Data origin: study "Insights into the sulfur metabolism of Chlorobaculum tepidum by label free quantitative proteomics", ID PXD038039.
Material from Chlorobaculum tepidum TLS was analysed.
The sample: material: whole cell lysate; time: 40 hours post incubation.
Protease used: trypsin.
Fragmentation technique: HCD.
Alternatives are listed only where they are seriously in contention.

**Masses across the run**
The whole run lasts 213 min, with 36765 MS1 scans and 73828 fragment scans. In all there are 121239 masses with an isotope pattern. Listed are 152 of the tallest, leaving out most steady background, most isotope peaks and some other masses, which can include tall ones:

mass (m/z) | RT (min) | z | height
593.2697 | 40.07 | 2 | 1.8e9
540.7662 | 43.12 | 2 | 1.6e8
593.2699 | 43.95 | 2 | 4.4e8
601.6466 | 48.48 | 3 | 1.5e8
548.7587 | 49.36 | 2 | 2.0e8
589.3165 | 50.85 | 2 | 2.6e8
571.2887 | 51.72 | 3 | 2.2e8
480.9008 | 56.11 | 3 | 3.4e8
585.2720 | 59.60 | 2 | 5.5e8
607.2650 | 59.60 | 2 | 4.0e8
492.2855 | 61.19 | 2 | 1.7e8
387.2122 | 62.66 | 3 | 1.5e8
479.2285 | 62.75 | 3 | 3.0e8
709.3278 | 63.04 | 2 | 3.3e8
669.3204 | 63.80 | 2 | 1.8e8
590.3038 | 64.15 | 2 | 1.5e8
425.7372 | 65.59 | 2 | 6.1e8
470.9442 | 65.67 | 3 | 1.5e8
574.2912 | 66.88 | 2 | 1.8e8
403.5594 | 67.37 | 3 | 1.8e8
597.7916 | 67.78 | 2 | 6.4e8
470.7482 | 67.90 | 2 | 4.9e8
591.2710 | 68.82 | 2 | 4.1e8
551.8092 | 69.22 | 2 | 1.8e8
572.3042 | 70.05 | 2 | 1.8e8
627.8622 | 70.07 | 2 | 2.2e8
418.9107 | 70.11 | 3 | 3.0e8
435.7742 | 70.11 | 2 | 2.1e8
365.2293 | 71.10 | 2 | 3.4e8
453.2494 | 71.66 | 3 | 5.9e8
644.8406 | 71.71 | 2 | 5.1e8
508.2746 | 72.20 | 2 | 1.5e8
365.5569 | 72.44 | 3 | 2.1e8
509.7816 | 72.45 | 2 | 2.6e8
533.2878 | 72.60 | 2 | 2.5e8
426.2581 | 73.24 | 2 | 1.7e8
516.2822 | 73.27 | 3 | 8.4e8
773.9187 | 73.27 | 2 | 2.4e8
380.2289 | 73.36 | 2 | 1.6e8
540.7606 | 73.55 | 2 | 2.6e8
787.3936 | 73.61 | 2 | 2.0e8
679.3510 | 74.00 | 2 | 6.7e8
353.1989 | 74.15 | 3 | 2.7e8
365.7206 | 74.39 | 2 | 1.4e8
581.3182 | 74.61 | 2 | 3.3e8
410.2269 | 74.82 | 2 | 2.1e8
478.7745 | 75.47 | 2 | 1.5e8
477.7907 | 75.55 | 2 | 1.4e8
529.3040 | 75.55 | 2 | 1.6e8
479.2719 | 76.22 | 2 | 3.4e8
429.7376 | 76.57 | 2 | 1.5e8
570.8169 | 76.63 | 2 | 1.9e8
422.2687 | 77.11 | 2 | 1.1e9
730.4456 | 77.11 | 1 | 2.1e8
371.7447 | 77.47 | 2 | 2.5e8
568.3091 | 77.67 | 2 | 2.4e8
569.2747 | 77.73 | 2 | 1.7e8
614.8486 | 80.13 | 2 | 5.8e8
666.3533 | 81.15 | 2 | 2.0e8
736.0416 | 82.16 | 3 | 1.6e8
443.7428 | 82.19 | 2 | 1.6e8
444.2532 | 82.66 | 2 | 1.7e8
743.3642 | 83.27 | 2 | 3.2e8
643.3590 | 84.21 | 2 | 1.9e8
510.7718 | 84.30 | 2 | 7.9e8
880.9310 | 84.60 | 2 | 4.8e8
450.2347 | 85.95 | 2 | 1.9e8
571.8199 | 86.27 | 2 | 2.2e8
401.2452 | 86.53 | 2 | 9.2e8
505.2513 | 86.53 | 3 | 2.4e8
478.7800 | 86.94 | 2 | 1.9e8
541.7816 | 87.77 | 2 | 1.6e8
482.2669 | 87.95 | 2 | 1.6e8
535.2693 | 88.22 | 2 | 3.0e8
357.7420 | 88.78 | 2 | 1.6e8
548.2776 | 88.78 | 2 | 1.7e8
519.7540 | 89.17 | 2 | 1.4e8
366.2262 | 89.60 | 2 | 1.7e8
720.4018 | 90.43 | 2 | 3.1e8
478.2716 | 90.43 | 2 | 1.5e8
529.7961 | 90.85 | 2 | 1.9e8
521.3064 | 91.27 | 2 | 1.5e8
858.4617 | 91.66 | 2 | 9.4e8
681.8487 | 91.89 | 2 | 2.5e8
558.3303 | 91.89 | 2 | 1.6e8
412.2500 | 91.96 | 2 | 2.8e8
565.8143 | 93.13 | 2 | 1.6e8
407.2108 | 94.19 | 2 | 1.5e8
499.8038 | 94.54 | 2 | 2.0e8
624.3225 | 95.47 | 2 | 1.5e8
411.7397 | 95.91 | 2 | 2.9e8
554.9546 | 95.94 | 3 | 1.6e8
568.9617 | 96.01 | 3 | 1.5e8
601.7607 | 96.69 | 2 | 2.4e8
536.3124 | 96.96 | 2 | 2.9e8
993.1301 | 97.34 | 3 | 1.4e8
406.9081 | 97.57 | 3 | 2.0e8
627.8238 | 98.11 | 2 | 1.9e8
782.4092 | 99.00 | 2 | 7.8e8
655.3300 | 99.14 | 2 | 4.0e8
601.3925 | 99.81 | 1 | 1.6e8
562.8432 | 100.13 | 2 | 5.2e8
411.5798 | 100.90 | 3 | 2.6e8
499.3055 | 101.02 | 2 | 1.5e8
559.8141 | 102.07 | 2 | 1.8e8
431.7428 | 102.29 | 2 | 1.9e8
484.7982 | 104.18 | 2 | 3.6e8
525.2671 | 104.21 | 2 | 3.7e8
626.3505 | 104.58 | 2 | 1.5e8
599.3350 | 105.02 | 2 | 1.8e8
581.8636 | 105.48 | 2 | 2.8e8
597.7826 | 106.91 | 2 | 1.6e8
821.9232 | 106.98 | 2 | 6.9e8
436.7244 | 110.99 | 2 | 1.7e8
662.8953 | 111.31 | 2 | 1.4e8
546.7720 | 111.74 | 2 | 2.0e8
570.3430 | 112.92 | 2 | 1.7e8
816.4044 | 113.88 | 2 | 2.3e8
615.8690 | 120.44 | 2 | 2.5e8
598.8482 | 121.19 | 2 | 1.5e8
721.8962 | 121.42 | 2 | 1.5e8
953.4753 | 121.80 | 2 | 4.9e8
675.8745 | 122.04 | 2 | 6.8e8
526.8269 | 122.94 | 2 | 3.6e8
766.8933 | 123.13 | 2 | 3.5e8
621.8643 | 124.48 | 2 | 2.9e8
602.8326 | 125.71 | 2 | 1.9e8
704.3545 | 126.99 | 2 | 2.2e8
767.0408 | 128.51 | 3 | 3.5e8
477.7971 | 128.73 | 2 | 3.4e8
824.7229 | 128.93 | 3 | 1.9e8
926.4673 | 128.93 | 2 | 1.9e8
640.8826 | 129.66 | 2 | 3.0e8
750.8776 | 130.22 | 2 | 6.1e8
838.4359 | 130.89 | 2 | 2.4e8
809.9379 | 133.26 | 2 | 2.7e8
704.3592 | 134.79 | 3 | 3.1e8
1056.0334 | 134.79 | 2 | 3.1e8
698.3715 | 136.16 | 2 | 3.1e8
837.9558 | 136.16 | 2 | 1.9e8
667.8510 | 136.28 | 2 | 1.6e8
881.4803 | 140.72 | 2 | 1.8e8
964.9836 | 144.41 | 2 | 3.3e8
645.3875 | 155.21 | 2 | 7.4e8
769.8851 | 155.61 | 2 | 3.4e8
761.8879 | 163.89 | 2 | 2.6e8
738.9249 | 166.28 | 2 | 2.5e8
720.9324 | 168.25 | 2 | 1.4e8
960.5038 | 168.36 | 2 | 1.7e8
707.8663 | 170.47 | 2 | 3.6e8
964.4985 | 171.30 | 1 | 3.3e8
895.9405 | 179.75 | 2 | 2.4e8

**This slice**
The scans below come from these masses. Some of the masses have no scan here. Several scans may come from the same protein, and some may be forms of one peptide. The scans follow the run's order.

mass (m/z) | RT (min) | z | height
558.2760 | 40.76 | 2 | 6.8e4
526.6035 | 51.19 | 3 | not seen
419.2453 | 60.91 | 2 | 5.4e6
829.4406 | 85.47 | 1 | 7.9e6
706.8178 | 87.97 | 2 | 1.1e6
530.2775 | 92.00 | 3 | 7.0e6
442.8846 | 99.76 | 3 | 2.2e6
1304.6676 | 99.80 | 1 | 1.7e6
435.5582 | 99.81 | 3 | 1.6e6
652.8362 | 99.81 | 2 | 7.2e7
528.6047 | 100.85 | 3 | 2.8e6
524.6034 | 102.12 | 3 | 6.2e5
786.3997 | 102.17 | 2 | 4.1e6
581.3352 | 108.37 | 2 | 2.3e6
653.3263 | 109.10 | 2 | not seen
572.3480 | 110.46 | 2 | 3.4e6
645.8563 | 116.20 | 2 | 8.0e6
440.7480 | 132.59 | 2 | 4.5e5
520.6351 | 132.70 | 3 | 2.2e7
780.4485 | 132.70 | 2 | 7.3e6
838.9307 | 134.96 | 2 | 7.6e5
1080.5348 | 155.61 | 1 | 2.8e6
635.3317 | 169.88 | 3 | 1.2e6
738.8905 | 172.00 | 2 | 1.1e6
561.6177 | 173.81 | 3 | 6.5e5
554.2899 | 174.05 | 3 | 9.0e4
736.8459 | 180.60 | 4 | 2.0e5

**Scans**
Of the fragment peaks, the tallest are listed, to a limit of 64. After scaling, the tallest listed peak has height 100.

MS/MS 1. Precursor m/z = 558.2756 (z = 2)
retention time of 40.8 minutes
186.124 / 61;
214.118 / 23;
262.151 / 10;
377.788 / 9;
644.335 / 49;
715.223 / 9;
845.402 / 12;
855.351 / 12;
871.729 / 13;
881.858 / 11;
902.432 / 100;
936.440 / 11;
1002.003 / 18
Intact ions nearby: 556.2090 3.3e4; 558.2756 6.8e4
Ion assignments: {"a2": 186.124, "b2": 214.118, "y2": 262.151, "y6": 644.335, "y8": 845.402, "y9": 902.432}
Proposed sequence: NVGSNPGIDRS
ID confidence: fairly high, 90%
Source protein: Sulfur oxidation protein SoxB (soxB, Q8KDM5)

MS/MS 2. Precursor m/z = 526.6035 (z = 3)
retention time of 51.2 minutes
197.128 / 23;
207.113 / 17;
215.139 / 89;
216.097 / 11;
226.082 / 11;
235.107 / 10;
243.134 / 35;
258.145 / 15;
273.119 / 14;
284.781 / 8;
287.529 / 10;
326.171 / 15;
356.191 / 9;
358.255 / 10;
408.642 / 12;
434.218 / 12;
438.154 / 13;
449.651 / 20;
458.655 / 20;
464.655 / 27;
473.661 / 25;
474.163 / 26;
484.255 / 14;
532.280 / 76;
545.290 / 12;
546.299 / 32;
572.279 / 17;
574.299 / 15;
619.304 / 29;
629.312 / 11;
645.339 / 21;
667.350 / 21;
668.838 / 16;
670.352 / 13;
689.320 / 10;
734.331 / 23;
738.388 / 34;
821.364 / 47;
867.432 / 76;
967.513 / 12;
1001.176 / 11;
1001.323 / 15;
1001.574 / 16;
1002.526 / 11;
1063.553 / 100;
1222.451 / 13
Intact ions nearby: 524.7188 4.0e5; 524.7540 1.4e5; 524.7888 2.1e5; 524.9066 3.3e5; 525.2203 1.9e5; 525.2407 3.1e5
Ion assignments: {"PV internal": 197.128, "a2": 215.139, "b2": 243.134, "NGT internal": 273.119, "PVE internal": 326.171, "y7²⁺": 434.218, "y9²⁺": 532.280, "y5": 667.350, "y6": 738.388, "y7": 867.432, "y9": 1063.553}
Proposed sequence: LENGTPVEASKNYR
ID confidence: fairly high, 90%
Source protein: Sulfur oxidation protein SoxB (soxB, Q8KDM5)

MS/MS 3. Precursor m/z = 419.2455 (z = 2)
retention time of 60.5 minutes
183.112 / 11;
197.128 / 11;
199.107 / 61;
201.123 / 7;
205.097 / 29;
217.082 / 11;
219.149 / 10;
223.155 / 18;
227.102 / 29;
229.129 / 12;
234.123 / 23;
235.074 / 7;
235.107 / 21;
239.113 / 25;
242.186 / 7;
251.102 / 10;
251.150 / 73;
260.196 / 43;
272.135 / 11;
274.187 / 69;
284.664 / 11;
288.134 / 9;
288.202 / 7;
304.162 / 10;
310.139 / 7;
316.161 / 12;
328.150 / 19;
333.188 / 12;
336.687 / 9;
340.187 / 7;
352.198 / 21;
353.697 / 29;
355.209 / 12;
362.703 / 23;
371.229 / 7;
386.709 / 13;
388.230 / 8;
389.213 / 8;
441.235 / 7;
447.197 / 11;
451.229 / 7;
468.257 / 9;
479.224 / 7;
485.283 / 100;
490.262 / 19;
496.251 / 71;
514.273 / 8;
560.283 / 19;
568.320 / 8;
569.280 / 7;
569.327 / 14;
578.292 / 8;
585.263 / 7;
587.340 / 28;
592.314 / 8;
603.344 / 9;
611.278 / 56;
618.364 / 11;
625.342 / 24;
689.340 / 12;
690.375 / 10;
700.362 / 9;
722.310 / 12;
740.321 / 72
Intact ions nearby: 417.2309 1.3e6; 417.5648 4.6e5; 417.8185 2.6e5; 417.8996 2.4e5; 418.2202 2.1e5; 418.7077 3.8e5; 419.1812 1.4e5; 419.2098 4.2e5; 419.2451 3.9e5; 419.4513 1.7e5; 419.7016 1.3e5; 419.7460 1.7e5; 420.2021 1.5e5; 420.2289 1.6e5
Ion assignments: {"a2": 223.155, "y2-H2O": 242.186, "b2": 251.150, "y2": 260.196, "TPE-H2O internal": 310.139, "TPE internal": 328.150, "PEL internal": 340.187, "b3": 352.198, "y6-H2O²⁺": 353.697, "y6²⁺": 362.703, "y3-H2O": 371.229, "TPEL internal": 441.235, "b5-H2O": 560.283, "y5-H2O": 569.327, "b5": 578.292, "y5": 587.340}
Proposed sequence: LHTPELK
ID confidence: fairly high, 90%
Source protein: Sulfur oxidation protein SoxB (soxB, Q8KDM5)

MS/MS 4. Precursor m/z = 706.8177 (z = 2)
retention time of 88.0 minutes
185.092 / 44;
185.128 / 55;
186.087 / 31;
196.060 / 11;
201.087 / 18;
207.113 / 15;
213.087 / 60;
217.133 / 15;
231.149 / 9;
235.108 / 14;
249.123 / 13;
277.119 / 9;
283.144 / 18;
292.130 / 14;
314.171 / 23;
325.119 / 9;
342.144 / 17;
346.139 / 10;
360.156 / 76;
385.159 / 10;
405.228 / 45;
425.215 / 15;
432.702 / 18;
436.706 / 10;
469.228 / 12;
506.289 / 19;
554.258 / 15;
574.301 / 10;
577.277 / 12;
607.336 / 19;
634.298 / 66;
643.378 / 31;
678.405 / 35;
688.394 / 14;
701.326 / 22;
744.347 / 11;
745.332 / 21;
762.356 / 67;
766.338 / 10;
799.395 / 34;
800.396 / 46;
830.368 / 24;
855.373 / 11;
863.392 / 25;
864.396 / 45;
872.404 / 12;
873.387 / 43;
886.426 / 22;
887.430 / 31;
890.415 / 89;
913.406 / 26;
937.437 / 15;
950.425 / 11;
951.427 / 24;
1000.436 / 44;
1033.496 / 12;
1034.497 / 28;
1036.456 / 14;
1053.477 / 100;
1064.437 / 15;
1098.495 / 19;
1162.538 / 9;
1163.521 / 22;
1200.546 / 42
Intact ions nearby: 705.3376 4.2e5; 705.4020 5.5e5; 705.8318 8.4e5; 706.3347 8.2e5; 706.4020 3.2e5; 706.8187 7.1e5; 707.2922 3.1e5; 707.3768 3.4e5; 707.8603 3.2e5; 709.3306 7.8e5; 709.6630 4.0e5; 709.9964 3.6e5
Ion assignments: {"a2": 185.092, "b2": 213.087, "YQ internal": 292.130, "b3-H2O": 342.144, "b3": 360.156, "y3": 405.228, "y8-H2O²⁺": 436.706, "y5": 577.277, "y6": 634.298, "y7-H2O": 744.347, "y7-NH3": 745.332, "y7": 762.356, "y8-H2O": 872.404, "y8-NH3": 873.387, "y8": 890.415, "y9-NH3": 1036.456, "y9": 1053.477, "y10": 1200.546}
Proposed sequence: DPFYQQGGDMVR
ID confidence: high, 99%
Source protein: Sulfur oxidation protein SoxB (soxB, Q8KDM5)
Probably co-isolated: ANYSM[+15.9949]EFESYR/2 at m/z 706.79, with b2 186.087, y3 425.215, y4 554.258, y5 701.326, y6 830.368, y8 1064.437

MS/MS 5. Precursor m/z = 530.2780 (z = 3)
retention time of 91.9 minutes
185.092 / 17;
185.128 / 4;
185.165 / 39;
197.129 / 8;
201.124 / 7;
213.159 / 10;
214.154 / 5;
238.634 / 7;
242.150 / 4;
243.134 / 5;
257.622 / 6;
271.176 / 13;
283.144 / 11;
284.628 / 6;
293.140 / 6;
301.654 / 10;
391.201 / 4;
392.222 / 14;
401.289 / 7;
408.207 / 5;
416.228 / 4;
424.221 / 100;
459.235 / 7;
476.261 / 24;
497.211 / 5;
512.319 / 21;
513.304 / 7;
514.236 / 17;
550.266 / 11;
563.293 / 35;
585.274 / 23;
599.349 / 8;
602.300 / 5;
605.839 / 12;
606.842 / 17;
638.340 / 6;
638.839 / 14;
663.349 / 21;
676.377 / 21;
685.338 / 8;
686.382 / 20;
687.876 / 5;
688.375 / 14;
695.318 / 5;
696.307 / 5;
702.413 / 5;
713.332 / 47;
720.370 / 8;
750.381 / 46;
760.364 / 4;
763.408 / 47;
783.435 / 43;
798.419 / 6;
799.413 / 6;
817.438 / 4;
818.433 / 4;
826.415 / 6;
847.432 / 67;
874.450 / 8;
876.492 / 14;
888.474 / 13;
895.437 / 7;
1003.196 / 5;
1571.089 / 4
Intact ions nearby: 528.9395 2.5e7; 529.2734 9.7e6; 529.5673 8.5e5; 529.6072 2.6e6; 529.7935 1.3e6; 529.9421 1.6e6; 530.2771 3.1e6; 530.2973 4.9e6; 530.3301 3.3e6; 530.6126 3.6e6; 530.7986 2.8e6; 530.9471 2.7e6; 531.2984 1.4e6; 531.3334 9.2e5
Ion assignments: {"y4²⁺": 238.634, "b4²⁺": 257.622, "b5-NH3²⁺": 284.628, "b5²⁺": 293.140, "y4-NH3": 459.235, "y4": 476.261, "b4-NH3": 497.211, "b4": 514.236, "y5": 563.293, "b5": 585.274, "y6": 676.377, "a6": 685.338, "b6-H2O": 695.318, "b6-NH3": 696.307, "b6": 713.332, "y7": 763.408, "a7": 798.419, "b7": 826.415, "y8": 876.492, "b8-H2O": 895.437}
Proposed sequence: QRNDAQISLSPGFR
ID confidence: high, 99%
Source protein: Sulfur oxidation protein SoxB (soxB, Q8KDM5)

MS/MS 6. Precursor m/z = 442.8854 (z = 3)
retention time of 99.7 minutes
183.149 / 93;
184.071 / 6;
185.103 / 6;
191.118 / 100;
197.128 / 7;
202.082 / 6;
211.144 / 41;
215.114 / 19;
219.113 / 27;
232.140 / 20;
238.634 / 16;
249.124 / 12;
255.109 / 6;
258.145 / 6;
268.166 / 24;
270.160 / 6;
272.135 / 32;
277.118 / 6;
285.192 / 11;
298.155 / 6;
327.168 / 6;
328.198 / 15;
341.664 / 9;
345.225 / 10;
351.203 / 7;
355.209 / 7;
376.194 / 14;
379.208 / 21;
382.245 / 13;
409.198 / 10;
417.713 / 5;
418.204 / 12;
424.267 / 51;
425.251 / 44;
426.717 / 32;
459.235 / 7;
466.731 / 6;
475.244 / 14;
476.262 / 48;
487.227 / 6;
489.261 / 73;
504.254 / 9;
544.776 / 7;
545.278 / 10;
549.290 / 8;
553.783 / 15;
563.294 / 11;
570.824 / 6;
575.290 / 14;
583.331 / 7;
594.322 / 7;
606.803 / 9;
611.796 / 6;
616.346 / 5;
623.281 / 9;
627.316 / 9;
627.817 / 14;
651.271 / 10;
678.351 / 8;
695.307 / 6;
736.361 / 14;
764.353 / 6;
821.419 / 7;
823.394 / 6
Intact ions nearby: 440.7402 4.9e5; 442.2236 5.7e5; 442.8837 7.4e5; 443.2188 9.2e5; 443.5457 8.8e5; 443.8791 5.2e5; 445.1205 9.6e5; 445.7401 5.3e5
Ion assignments: {"y4²⁺": 238.634, "y3": 379.208, "y4-NH3": 459.235, "y4": 476.262, "y5-H2O": 545.278, "y5": 563.294, "y11²⁺": 606.803, "b6": 651.271, "a7": 736.361, "b7": 764.353}
Proposed sequence: NDAQISLSPGFR with a sodium ion in place of a proton (+21.982 Da) (unlocalised)
ID confidence: low, 40%
Source protein: Sulfur oxidation protein SoxB (soxB, Q8KDM5), if the peptide is right

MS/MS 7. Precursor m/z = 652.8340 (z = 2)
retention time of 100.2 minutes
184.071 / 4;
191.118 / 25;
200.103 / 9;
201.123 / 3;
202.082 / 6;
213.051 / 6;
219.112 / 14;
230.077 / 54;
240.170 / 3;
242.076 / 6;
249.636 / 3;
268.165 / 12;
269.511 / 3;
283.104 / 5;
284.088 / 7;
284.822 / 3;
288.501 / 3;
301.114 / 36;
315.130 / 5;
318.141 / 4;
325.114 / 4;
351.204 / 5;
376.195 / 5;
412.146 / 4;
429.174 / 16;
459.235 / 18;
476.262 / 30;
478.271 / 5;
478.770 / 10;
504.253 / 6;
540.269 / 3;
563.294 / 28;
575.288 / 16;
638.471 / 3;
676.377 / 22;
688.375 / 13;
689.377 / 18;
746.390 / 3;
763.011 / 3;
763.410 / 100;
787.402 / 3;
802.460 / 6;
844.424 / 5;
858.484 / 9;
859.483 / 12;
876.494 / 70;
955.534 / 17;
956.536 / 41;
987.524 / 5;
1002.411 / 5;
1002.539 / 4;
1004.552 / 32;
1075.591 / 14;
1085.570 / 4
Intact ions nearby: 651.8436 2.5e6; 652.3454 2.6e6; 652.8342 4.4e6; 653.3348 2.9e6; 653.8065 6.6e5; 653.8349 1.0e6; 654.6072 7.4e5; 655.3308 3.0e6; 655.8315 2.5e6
Against scan 5, this peptide measures about 284.16 Da lighter. Shared peaks include that scan's y4, y5, y6, y7 and y8. Shifted by that mass: that scan's b4 to 230.077 (b2 here), b5 to 301.114 (b3 here), b6 to 429.174 (b4 here).
Ion assignments: {"AQ internal": 200.103, "IS internal": 201.123, "a2": 202.082, "b2-NH3": 213.051, "b2": 230.077, "b3-H2O": 283.104, "b3-NH3": 284.088, "b3": 301.114, "DAQ internal": 315.130, "b4-NH3": 412.146, "b4": 429.174, "y4-NH3": 459.235, "y4": 476.262, "y5": 563.294, "y6": 676.377, "y7-NH3": 746.390, "y7": 763.410, "y8-H2O": 858.484, "y8": 876.494, "y9-NH3": 987.524, "y9": 1004.552, "y10": 1075.591}
Proposed sequence: NDAQISLSPGFR
ID confidence: high, 99%
Source protein: Sulfur oxidation protein SoxB (soxB, Q8KDM5)
Probably co-isolated: AFEPGLLAQSNR/2 at m/z 651.84, with b2 219.112, y3 376.195, y4 504.253, y5 575.288, y6 688.375, y9 955.534

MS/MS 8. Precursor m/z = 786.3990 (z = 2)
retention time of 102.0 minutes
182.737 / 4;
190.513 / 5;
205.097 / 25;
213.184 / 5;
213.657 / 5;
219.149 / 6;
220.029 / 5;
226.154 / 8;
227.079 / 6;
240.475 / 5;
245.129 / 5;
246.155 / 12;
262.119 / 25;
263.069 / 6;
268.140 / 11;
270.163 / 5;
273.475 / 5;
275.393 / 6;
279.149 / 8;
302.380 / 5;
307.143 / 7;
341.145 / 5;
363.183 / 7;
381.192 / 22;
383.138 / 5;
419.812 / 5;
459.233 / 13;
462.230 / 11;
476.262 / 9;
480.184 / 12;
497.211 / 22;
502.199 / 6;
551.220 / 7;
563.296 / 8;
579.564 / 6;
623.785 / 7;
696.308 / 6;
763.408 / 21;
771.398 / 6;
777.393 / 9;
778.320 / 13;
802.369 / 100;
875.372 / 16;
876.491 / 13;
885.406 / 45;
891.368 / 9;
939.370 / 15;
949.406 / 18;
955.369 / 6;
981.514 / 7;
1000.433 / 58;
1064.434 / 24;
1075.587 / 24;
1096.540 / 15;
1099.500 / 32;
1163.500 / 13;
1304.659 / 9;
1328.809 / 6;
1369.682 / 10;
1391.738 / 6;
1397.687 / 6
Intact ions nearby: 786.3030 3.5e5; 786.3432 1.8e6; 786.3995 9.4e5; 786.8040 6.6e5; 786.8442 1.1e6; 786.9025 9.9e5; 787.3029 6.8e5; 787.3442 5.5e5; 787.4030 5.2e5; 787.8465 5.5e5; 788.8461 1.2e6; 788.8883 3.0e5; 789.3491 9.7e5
Compared with scan 5, this peptide measures about 17.03 Da lighter. Recurring here: scan 5's y4, y5, y7 and y8. Shifted by that mass: that scan's b4 to 497.211, b6 to 696.308.
Ion assignments: {"b2": 268.140, "y4-NH3": 459.233, "y4": 476.262, "b4-NH3": 480.184, "b4": 497.211, "b5-NH3": 551.220, "y5": 563.296, "b6": 696.308, "y7": 763.408, "prec-H2O²⁺": 777.393, "y8": 876.491, "y10": 1075.587, "b10": 1096.540, "y12": 1304.659, "a13": 1369.682, "b13": 1397.687}
Proposed sequence: [-17.0265]-QRNDAQISLSPGFR
ID confidence: high, 99%
Source protein: Sulfur oxidation protein SoxB (soxB, Q8KDM5)
Probably co-isolated: GFGFVDM[+15.9949]PNESEAR/2 at m/z 786.34, with b2 205.097, y2 246.155, b3 262.119, y4 462.230, y7 802.369, y8 949.406, y9 1064.434, y10 1163.500

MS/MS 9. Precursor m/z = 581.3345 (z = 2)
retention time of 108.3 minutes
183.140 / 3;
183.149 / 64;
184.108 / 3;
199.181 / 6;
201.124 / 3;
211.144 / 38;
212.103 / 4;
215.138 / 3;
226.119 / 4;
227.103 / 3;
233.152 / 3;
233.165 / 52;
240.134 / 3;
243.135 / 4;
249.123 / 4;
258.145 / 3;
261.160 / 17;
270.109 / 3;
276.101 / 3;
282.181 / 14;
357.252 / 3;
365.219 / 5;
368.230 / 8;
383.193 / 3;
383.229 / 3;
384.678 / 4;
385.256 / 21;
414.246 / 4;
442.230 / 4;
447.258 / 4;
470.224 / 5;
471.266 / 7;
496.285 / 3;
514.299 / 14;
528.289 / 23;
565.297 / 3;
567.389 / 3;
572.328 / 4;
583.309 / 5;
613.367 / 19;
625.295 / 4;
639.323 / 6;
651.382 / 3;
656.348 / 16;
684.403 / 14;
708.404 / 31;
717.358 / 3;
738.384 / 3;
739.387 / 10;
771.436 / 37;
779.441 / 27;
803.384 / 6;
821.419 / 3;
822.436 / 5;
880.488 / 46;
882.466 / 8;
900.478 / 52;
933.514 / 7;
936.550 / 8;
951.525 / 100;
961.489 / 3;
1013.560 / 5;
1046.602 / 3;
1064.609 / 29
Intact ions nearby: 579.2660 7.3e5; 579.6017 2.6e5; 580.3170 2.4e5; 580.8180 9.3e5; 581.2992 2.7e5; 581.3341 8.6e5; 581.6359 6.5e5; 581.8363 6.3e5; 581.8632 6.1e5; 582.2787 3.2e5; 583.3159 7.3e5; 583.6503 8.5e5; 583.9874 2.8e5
Ion assignments: {"a2": 183.149, "SL internal": 201.124, "b2": 211.144, "GSL-H2O internal": 240.134, "GSL internal": 258.145, "b3": 282.181, "b4-H2O": 365.219, "b4": 383.229, "prec-H2O²⁺": 572.328, "y5": 651.382, "y6": 708.404, "y7": 779.441, "y8": 880.488, "y9-H2O": 933.514, "y9": 951.525, "y10-H2O": 1046.602, "y10": 1064.609}
Proposed sequence: PLATAGSLLYR
ID confidence: high, 99%
Source protein: Sulfur oxidation protein SoxB (soxB, Q8KDM5)

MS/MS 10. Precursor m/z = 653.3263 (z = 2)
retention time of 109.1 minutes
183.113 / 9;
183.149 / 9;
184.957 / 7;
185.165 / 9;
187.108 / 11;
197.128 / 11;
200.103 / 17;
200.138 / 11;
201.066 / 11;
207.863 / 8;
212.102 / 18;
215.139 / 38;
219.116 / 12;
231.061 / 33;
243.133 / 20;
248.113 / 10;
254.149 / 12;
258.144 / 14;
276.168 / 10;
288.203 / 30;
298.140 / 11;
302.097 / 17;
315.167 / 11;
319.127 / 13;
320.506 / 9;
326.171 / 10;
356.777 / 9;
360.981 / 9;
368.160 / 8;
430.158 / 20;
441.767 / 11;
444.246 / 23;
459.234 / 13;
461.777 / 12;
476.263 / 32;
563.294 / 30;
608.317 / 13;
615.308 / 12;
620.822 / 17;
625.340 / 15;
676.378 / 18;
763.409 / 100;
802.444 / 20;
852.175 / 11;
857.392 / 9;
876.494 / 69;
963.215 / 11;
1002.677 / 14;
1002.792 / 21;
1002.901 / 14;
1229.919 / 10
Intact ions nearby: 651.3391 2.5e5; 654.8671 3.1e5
Compared with scan 7, this peptide measures about 0.98 Da heavier. The peaks in common include scan 7's y4, y5, y6, y7 and y8. Moved by the same mass: that scan's b2 to 231.061, b3 to 302.097, b4 to 430.158.
Ion assignments: {"b2": 231.061, "b3": 302.097, "b4": 430.158, "y4-NH3": 459.234, "y4": 476.263, "y5": 563.294, "y6": 676.378, "y7": 763.409, "y8": 876.494}
Proposed sequence: N[+0.9840]DAQISLSPGFR
ID confidence: high, 98%
Source protein: Sulfur oxidation protein SoxB (soxB, Q8KDM5)

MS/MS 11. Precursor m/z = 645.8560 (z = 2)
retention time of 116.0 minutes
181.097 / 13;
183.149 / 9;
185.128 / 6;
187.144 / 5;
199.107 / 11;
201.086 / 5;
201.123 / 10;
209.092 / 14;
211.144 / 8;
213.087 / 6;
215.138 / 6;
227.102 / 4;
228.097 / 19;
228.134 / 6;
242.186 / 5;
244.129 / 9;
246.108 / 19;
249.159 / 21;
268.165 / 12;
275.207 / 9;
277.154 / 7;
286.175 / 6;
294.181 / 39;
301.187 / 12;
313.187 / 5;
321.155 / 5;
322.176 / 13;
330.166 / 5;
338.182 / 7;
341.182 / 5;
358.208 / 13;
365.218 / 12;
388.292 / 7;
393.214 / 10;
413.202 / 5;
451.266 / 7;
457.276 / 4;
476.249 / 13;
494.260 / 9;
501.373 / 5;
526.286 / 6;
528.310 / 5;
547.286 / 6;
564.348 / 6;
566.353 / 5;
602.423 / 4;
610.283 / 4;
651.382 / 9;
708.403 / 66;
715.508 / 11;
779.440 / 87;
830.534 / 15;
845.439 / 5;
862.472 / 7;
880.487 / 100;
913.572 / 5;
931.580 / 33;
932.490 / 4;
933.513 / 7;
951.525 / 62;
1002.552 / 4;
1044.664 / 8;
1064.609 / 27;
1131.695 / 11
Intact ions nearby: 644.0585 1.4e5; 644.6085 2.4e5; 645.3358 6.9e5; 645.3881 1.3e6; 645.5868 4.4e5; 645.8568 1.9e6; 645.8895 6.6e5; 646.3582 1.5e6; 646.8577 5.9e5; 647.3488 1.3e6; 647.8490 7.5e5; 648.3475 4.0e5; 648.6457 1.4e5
Against scan 9, this peptide measures about 129.04 Da heavier. Shared peaks include that scan's y5, y6, y7, y8, y9 and y10.
Ion assignments: {"PL-CO internal": 183.149, "LA internal": 185.128, "a2": 199.107, "SL internal": 201.123, "b2-H2O": 209.092, "PL internal": 211.144, "b2": 227.102, "ATA internal": 244.129, "LY-CO internal": 249.159, "LAT-H2O internal": 268.165, "LY internal": 277.154, "LAT internal": 286.175, "y2-NH3": 321.155, "b3-H2O": 322.176, "y2": 338.182, "b4-H2O": 393.214, "y3": 451.266, "b5-H2O": 494.260, "y4": 564.348, "y5": 651.382, "y6": 708.403, "y7": 779.440, "y8-H2O": 862.472, "y8": 880.487, "y9-H2O": 933.513, "y9": 951.525, "y10": 1064.609}
Proposed sequence: EPLATAGSLLYR
ID confidence: high, 99%
Source protein: Sulfur oxidation protein SoxB (soxB, Q8KDM5)

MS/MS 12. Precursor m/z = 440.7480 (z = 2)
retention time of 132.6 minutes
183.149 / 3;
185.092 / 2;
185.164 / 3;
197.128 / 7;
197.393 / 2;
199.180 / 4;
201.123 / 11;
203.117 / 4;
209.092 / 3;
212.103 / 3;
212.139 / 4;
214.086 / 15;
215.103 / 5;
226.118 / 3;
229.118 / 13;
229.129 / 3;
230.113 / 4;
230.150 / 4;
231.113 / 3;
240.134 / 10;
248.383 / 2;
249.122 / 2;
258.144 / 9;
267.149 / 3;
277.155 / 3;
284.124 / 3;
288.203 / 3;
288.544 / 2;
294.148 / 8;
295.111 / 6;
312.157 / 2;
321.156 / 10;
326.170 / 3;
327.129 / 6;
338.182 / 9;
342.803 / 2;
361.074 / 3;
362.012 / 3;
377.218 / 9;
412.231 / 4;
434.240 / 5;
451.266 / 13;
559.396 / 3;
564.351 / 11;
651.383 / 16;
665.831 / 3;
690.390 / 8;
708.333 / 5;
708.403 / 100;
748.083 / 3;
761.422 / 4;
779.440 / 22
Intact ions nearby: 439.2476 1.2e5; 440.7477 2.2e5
Relative to scan 9, the neutral mass is about 281.17 Da lighter. Recurring here: scan 9's y5, y6 and y7.
Ion assignments: {"SL internal": 201.123, "b3-H2O": 212.103, "b3": 230.113, "GSL-H2O internal": 240.134, "GSL internal": 258.144, "LY internal": 277.155, "y2-NH3": 321.156, "y2": 338.182, "y3-NH3": 434.240, "y3": 451.266, "y4": 564.351, "y5": 651.383, "y6-H2O": 690.390, "y6": 708.403, "y7": 779.440}
Proposed sequence: TAGSLLYR
ID confidence: high, 99%
Source protein: Sulfur oxidation protein SoxB (soxB, Q8KDM5)

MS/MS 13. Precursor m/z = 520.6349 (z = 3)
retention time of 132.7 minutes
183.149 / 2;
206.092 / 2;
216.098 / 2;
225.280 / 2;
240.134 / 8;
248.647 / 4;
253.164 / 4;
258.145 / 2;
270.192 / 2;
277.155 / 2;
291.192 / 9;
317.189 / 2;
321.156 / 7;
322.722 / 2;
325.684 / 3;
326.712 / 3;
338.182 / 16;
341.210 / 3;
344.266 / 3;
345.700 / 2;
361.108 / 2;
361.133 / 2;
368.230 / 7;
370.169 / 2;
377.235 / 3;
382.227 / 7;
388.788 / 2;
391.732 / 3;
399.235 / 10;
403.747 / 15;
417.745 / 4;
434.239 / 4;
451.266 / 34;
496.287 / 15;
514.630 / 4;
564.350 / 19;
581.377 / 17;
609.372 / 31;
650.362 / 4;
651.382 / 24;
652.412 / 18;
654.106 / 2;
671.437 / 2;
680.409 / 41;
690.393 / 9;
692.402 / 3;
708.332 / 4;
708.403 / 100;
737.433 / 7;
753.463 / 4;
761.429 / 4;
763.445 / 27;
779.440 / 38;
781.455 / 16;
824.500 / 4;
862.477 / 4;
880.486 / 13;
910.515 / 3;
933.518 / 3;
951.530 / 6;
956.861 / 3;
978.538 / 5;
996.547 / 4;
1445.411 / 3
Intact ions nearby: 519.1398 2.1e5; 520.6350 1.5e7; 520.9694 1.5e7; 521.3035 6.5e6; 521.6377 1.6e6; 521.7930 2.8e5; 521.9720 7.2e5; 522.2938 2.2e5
Relative to scan 11, this peptide measures about 269.19 Da heavier. The peaks in common include scan 11's y2, y3, y4, y5, y6, y7, y8 and y9. Moved by the same mass: that scan's b2 to 496.287 (b4 here).
Ion assignments: {"AGS internal": 216.098, "b4-NH3²⁺": 240.134, "b4²⁺": 248.647, "b2-NH3": 253.164, "GSL internal": 258.145, "b2": 270.192, "LY internal": 277.155, "y5-H2O²⁺": 317.189, "y2-NH3": 321.156, "y2": 338.182, "y6-H2O²⁺": 345.700, "b7-H2O²⁺": 382.227, "b3": 399.235, "b8-H2O²⁺": 417.745, "y3-NH3": 434.239, "y3": 451.266, "b4": 496.287, "prec-H2O³⁺": 514.630, "y4": 564.350, "a5": 581.377, "b5": 609.372, "y5": 651.382, "a6": 652.412, "b6": 680.409, "y6-H2O": 690.393, "y6": 708.403, "a7": 753.463, "y7-H2O": 761.429, "b7-H2O": 763.445, "y7": 779.440, "b7": 781.455, "y8-H2O": 862.477, "y8": 880.486, "y9-H2O": 933.518, "y9": 951.530, "b10-H2O": 978.538, "b10": 996.547}
Proposed sequence: LREPLATAGSLLYR
ID confidence: high, 99%
Source protein: Sulfur oxidation protein SoxB (soxB, Q8KDM5)

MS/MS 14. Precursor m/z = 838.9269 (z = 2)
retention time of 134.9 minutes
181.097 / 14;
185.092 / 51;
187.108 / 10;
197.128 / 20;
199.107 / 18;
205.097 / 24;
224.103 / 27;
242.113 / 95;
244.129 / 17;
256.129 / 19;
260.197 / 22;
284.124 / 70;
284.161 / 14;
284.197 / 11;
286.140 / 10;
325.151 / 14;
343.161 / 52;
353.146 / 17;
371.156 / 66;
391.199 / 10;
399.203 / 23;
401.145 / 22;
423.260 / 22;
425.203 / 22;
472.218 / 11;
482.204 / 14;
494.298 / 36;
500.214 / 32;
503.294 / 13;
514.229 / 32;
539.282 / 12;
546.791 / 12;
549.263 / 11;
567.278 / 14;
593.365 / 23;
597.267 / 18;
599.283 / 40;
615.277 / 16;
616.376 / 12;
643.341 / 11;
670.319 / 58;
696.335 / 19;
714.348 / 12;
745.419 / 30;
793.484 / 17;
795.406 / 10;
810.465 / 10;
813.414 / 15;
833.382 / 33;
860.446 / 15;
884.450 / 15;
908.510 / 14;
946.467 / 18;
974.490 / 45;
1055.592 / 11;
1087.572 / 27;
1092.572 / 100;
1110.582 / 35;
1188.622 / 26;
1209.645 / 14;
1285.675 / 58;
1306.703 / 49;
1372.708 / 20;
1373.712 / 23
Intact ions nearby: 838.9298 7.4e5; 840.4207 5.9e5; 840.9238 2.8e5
Ion assignments: {"b2": 185.092, "b3-H2O": 224.103, "b3": 242.113, "y2": 260.197, "PGE internal": 284.124, "a4": 343.161, "b4-H2O": 353.146, "b4": 371.156, "PVW[+15.9949] internal": 399.203, "y3": 423.260, "y4": 494.298, "PVW[+15.9949]D internal": 514.229, "a6": 539.282, "y9-H2O²⁺": 546.791, "b6-H2O": 549.263, "b6": 567.278, "y5": 593.365, "PVW[+15.9949]DT internal": 615.277, "PVW[+15.9949]DTV internal": 714.348, "y7": 793.484, "y8": 908.510, "y9-H2O": 1092.572, "y9": 1110.582, "y10": 1209.645, "y11": 1306.703}
Proposed sequence: SPGEPVW[+15.9949]DTVVAYLK
ID confidence: fairly high, 90%
Source protein: Sulfur oxidation protein SoxB (soxB, Q8KDM5)

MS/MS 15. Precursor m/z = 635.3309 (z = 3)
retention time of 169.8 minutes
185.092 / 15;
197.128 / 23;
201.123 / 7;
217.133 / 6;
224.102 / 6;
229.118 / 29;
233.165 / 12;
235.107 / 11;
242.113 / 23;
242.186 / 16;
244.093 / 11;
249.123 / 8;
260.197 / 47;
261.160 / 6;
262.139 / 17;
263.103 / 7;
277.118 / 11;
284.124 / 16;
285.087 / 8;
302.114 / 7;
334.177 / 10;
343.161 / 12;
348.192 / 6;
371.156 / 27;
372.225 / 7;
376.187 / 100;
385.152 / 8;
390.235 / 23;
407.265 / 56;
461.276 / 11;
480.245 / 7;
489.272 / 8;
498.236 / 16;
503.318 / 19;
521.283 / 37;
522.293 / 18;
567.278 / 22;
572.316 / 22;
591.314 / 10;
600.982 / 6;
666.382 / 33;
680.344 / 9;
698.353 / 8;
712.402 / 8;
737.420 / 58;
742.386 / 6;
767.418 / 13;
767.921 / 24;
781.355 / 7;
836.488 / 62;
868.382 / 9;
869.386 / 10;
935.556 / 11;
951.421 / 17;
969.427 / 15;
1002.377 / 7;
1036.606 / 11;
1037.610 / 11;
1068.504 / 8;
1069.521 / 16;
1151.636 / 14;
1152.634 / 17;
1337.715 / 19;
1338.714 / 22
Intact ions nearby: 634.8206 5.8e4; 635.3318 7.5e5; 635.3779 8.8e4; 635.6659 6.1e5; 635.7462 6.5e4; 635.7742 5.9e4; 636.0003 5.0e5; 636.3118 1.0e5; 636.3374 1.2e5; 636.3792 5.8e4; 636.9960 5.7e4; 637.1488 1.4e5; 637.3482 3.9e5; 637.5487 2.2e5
Against scan 14, the neutral mass is about 227.13 Da heavier. The peaks in common include that scan's b2, b3, b4 and b6. Shifted by that mass: that scan's y9 to 1337.715 (y11 here).
Ion assignments: {"b2": 185.092, "b3-H2O": 224.102, "b3": 242.113, "y2": 262.139, "PGE internal": 284.124, "VAY internal": 334.177, "a4": 343.161, "AYL internal": 348.192, "b4": 371.156, "y3-H2O": 372.225, "y3": 390.235, "PGEPV internal": 480.245, "PVWD internal": 498.236, "y4": 503.318, "b6": 567.278, "y5": 666.382, "PVWDTV internal": 698.353, "y6": 737.420, "y13²⁺": 767.418, "y13²⁺ iso1": 767.921, "y7": 836.488, "b8": 868.382, "b8 iso1": 869.386, "y8": 935.556, "b9-H2O": 951.421, "b9": 969.427, "y9": 1036.606, "y9 iso1": 1037.610, "b10": 1068.504, "y10": 1151.636, "y10 iso1": 1152.634, "y11": 1337.715, "y11 iso1": 1338.714}
Proposed sequence: SPGEPVWDTVVAYLKDK
ID confidence: high, 99%
Source protein: Sulfur oxidation protein SoxB (soxB, Q8KDM5)

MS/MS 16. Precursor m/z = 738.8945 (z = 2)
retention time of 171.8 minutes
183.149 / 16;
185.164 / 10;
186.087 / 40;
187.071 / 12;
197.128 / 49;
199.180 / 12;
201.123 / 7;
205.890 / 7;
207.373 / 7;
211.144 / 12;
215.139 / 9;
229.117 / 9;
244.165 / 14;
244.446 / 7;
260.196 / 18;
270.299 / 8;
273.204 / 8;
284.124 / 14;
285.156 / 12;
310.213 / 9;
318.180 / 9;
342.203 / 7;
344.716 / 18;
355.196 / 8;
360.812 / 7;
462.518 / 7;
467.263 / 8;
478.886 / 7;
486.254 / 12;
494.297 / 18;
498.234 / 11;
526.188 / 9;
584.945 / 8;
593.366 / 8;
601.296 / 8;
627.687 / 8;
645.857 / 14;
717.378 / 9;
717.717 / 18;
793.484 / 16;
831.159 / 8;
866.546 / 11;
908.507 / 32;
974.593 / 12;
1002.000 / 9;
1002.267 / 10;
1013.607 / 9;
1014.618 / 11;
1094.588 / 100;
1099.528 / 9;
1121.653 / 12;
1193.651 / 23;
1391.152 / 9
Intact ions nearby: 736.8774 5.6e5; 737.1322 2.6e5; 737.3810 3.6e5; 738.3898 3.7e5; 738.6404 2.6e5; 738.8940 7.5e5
Compared with scan 14, this peptide measures about 200.06 Da lighter. Shared peaks include that scan's y2, y4, y5, y7 and y8.
Ion assignments: {"b2": 187.071, "y2": 260.196, "b3": 284.124, "y4": 494.297, "PVWD internal": 498.234, "y5": 593.366, "y11²⁺": 645.857, "y7": 793.484, "y8": 908.507, "y9": 1094.588, "y10": 1193.651}
Proposed sequence: GEPVWDTVVAYLK
ID confidence: fairly high, 90%
Source protein: Sulfur oxidation protein SoxB (soxB, Q8KDM5)

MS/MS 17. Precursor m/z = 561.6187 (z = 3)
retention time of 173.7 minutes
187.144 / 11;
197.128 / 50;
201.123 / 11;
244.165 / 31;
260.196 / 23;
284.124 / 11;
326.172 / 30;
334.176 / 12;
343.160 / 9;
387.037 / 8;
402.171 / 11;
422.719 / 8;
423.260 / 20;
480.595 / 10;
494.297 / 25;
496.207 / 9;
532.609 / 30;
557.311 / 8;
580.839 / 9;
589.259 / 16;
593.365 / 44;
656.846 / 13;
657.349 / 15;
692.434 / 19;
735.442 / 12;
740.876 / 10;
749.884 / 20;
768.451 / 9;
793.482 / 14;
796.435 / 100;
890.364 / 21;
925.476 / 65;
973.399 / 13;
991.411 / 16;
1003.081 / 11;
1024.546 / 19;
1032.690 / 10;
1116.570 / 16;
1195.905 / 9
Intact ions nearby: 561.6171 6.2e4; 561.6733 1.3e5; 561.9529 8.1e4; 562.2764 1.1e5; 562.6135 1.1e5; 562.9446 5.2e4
Relative to scan 14, this peptide measures about 6.00 Da heavier. Shared peaks include scan 14's y2, y3, y4, y5 and y7. Moved by the same mass: scan 14's y9 to 1116.570.
Ion assignments: {"y2": 260.196, "PGE internal": 284.124, "EPV internal": 326.172, "VAY internal": 334.176, "y3": 423.260, "y4": 494.297, "y14³⁺": 532.609, "y5": 593.365, "y11²⁺": 656.846, "y11²⁺ iso1": 657.349, "y6": 692.434, "y13-H2O²⁺": 740.876, "y13²⁺": 749.884, "y7": 793.482, "b8": 890.364, "b9-H2O": 973.399, "b9": 991.411, "y9": 1116.570}
Proposed sequence: SPGEPVWDTVVAYLK + a sodium ion in place of a proton (+21.982 Da) (site open)
ID confidence: fairly high, 90%
Source protein: Sulfur oxidation protein SoxB (soxB, Q8KDM5)

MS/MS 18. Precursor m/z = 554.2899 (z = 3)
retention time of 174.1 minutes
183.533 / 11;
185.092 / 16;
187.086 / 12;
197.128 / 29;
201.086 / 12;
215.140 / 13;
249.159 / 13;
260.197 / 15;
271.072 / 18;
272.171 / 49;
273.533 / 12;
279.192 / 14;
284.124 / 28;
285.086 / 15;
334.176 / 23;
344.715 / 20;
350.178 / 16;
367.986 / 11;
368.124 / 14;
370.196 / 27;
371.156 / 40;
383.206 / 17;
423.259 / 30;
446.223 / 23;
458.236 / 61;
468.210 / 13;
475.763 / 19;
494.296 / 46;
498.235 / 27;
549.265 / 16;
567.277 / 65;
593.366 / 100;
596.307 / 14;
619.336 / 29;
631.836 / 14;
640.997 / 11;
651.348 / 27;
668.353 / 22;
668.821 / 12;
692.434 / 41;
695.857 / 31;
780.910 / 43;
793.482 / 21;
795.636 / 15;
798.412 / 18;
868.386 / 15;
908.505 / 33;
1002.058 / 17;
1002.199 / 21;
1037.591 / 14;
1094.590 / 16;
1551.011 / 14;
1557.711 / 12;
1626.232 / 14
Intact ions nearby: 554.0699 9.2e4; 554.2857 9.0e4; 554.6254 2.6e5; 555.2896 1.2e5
Compared with scan 14, the neutral mass is about 15.99 Da lighter. The peaks in common include that scan's b4, b6, y2, y3, y4, y5, y7 and y8. Moved by the same mass: that scan's y9 to 1094.590.
Ion assignments: {"b2": 185.092, "y2": 260.197, "PGE internal": 284.124, "VAY internal": 334.176, "b4": 371.156, "PVW internal": 383.206, "y3": 423.259, "b5": 468.210, "y4": 494.296, "PVWD internal": 498.235, "b6-H2O": 549.265, "b6": 567.277, "y5": 593.366, "y6": 692.434, "y7": 793.482, "b8": 868.386, "y8": 908.505, "y9": 1094.590}
Proposed sequence: SPGEPVWDTVVAYLK
ID confidence: high, 99%
Source protein: Sulfur oxidation protein SoxB (soxB, Q8KDM5)

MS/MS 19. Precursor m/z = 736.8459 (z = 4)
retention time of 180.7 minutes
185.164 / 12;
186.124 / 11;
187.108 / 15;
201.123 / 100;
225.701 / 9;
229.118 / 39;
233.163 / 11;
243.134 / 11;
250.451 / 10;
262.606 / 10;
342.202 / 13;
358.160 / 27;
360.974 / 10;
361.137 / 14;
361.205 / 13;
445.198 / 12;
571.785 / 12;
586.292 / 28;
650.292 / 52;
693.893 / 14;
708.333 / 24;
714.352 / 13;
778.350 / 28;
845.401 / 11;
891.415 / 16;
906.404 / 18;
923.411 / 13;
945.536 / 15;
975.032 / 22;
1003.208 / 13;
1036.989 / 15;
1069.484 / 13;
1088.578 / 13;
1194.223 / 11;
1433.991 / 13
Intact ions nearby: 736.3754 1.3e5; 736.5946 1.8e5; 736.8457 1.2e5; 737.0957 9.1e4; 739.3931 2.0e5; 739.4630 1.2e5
Ion assignments: {"a2": 201.123, "b2": 229.118, "LE internal": 243.134, "b3": 342.202, "LED internal": 358.160, "y8-NH3²⁺": 445.198, "y6-CH4SO": 586.292, "y6": 650.292, "y7-CH4SO": 714.352, "y7": 778.350, "y15-CH4SO²⁺": 891.415, "y8": 906.404, "y15²⁺": 923.411, "y17²⁺": 1036.989, "y9": 1069.484}
Proposed sequence: DILEDVADNLFNRDPFYQQGGDM[+15.9949]VR isolated at M+1
ID confidence: fairly high, 90%
Source protein: Sulfur oxidation protein SoxB (soxB, Q8KDM5)

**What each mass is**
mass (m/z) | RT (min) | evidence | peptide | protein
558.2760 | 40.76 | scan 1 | NVGSNPGIDRS | soxB
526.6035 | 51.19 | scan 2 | LENGTPVEASKNYR | soxB
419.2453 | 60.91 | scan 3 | LHTPELK | soxB
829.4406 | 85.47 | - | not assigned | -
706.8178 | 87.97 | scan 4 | DPFYQQGGDMVR | soxB
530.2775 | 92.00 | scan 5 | QRNDAQISLSPGFR | soxB
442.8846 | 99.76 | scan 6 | NDAQISLSPGFR with a sodium ion in place of a proton (+21.982 Da) (unlocalised) (only a guess) | soxB, if the peptide is right
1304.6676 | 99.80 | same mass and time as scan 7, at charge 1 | NDAQISLSPGFR | soxB
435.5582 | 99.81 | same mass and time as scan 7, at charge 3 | NDAQISLSPGFR | soxB
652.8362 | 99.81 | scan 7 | NDAQISLSPGFR | soxB
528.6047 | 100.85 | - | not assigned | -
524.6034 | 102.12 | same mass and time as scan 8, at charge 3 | [-17.0265]-QRNDAQISLSPGFR | soxB
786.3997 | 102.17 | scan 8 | [-17.0265]-QRNDAQISLSPGFR | soxB
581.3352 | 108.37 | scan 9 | PLATAGSLLYR | soxB
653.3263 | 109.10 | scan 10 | N[+0.9840]DAQISLSPGFR | soxB
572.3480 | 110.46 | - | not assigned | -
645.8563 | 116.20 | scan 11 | EPLATAGSLLYR | soxB
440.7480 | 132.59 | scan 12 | TAGSLLYR | soxB
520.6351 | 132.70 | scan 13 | LREPLATAGSLLYR | soxB
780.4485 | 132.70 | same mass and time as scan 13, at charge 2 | LREPLATAGSLLYR | soxB
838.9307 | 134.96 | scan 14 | SPGEPVW[+15.9949]DTVVAYLK | soxB
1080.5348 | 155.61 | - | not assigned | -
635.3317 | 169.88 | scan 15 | SPGEPVWDTVVAYLKDK | soxB
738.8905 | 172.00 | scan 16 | GEPVWDTVVAYLK | soxB
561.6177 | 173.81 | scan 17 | SPGEPVWDTVVAYLK and a sodium ion in place of a proton (+21.982 Da), position not fixed by the fragments | soxB
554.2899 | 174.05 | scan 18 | SPGEPVWDTVVAYLK | soxB
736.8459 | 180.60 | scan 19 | DILEDVADNLFNRDPFYQQGGDM[+15.9949]VR isolated at M+1 | soxB

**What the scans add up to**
- Scans 1, 2, 3, 4, 5, 7, 8, 9, 10, 11, 12, 13, 14, 15, 16, 17, 18 and 19: 14 peptides of Sulfur oxidation protein SoxB (soxB, Q8KDM5). These scans cover residues 421-434, 452-465, 504-528, 551-564, 575-591 and 599-616 of its 616 residues. Scan 6 may belong here too.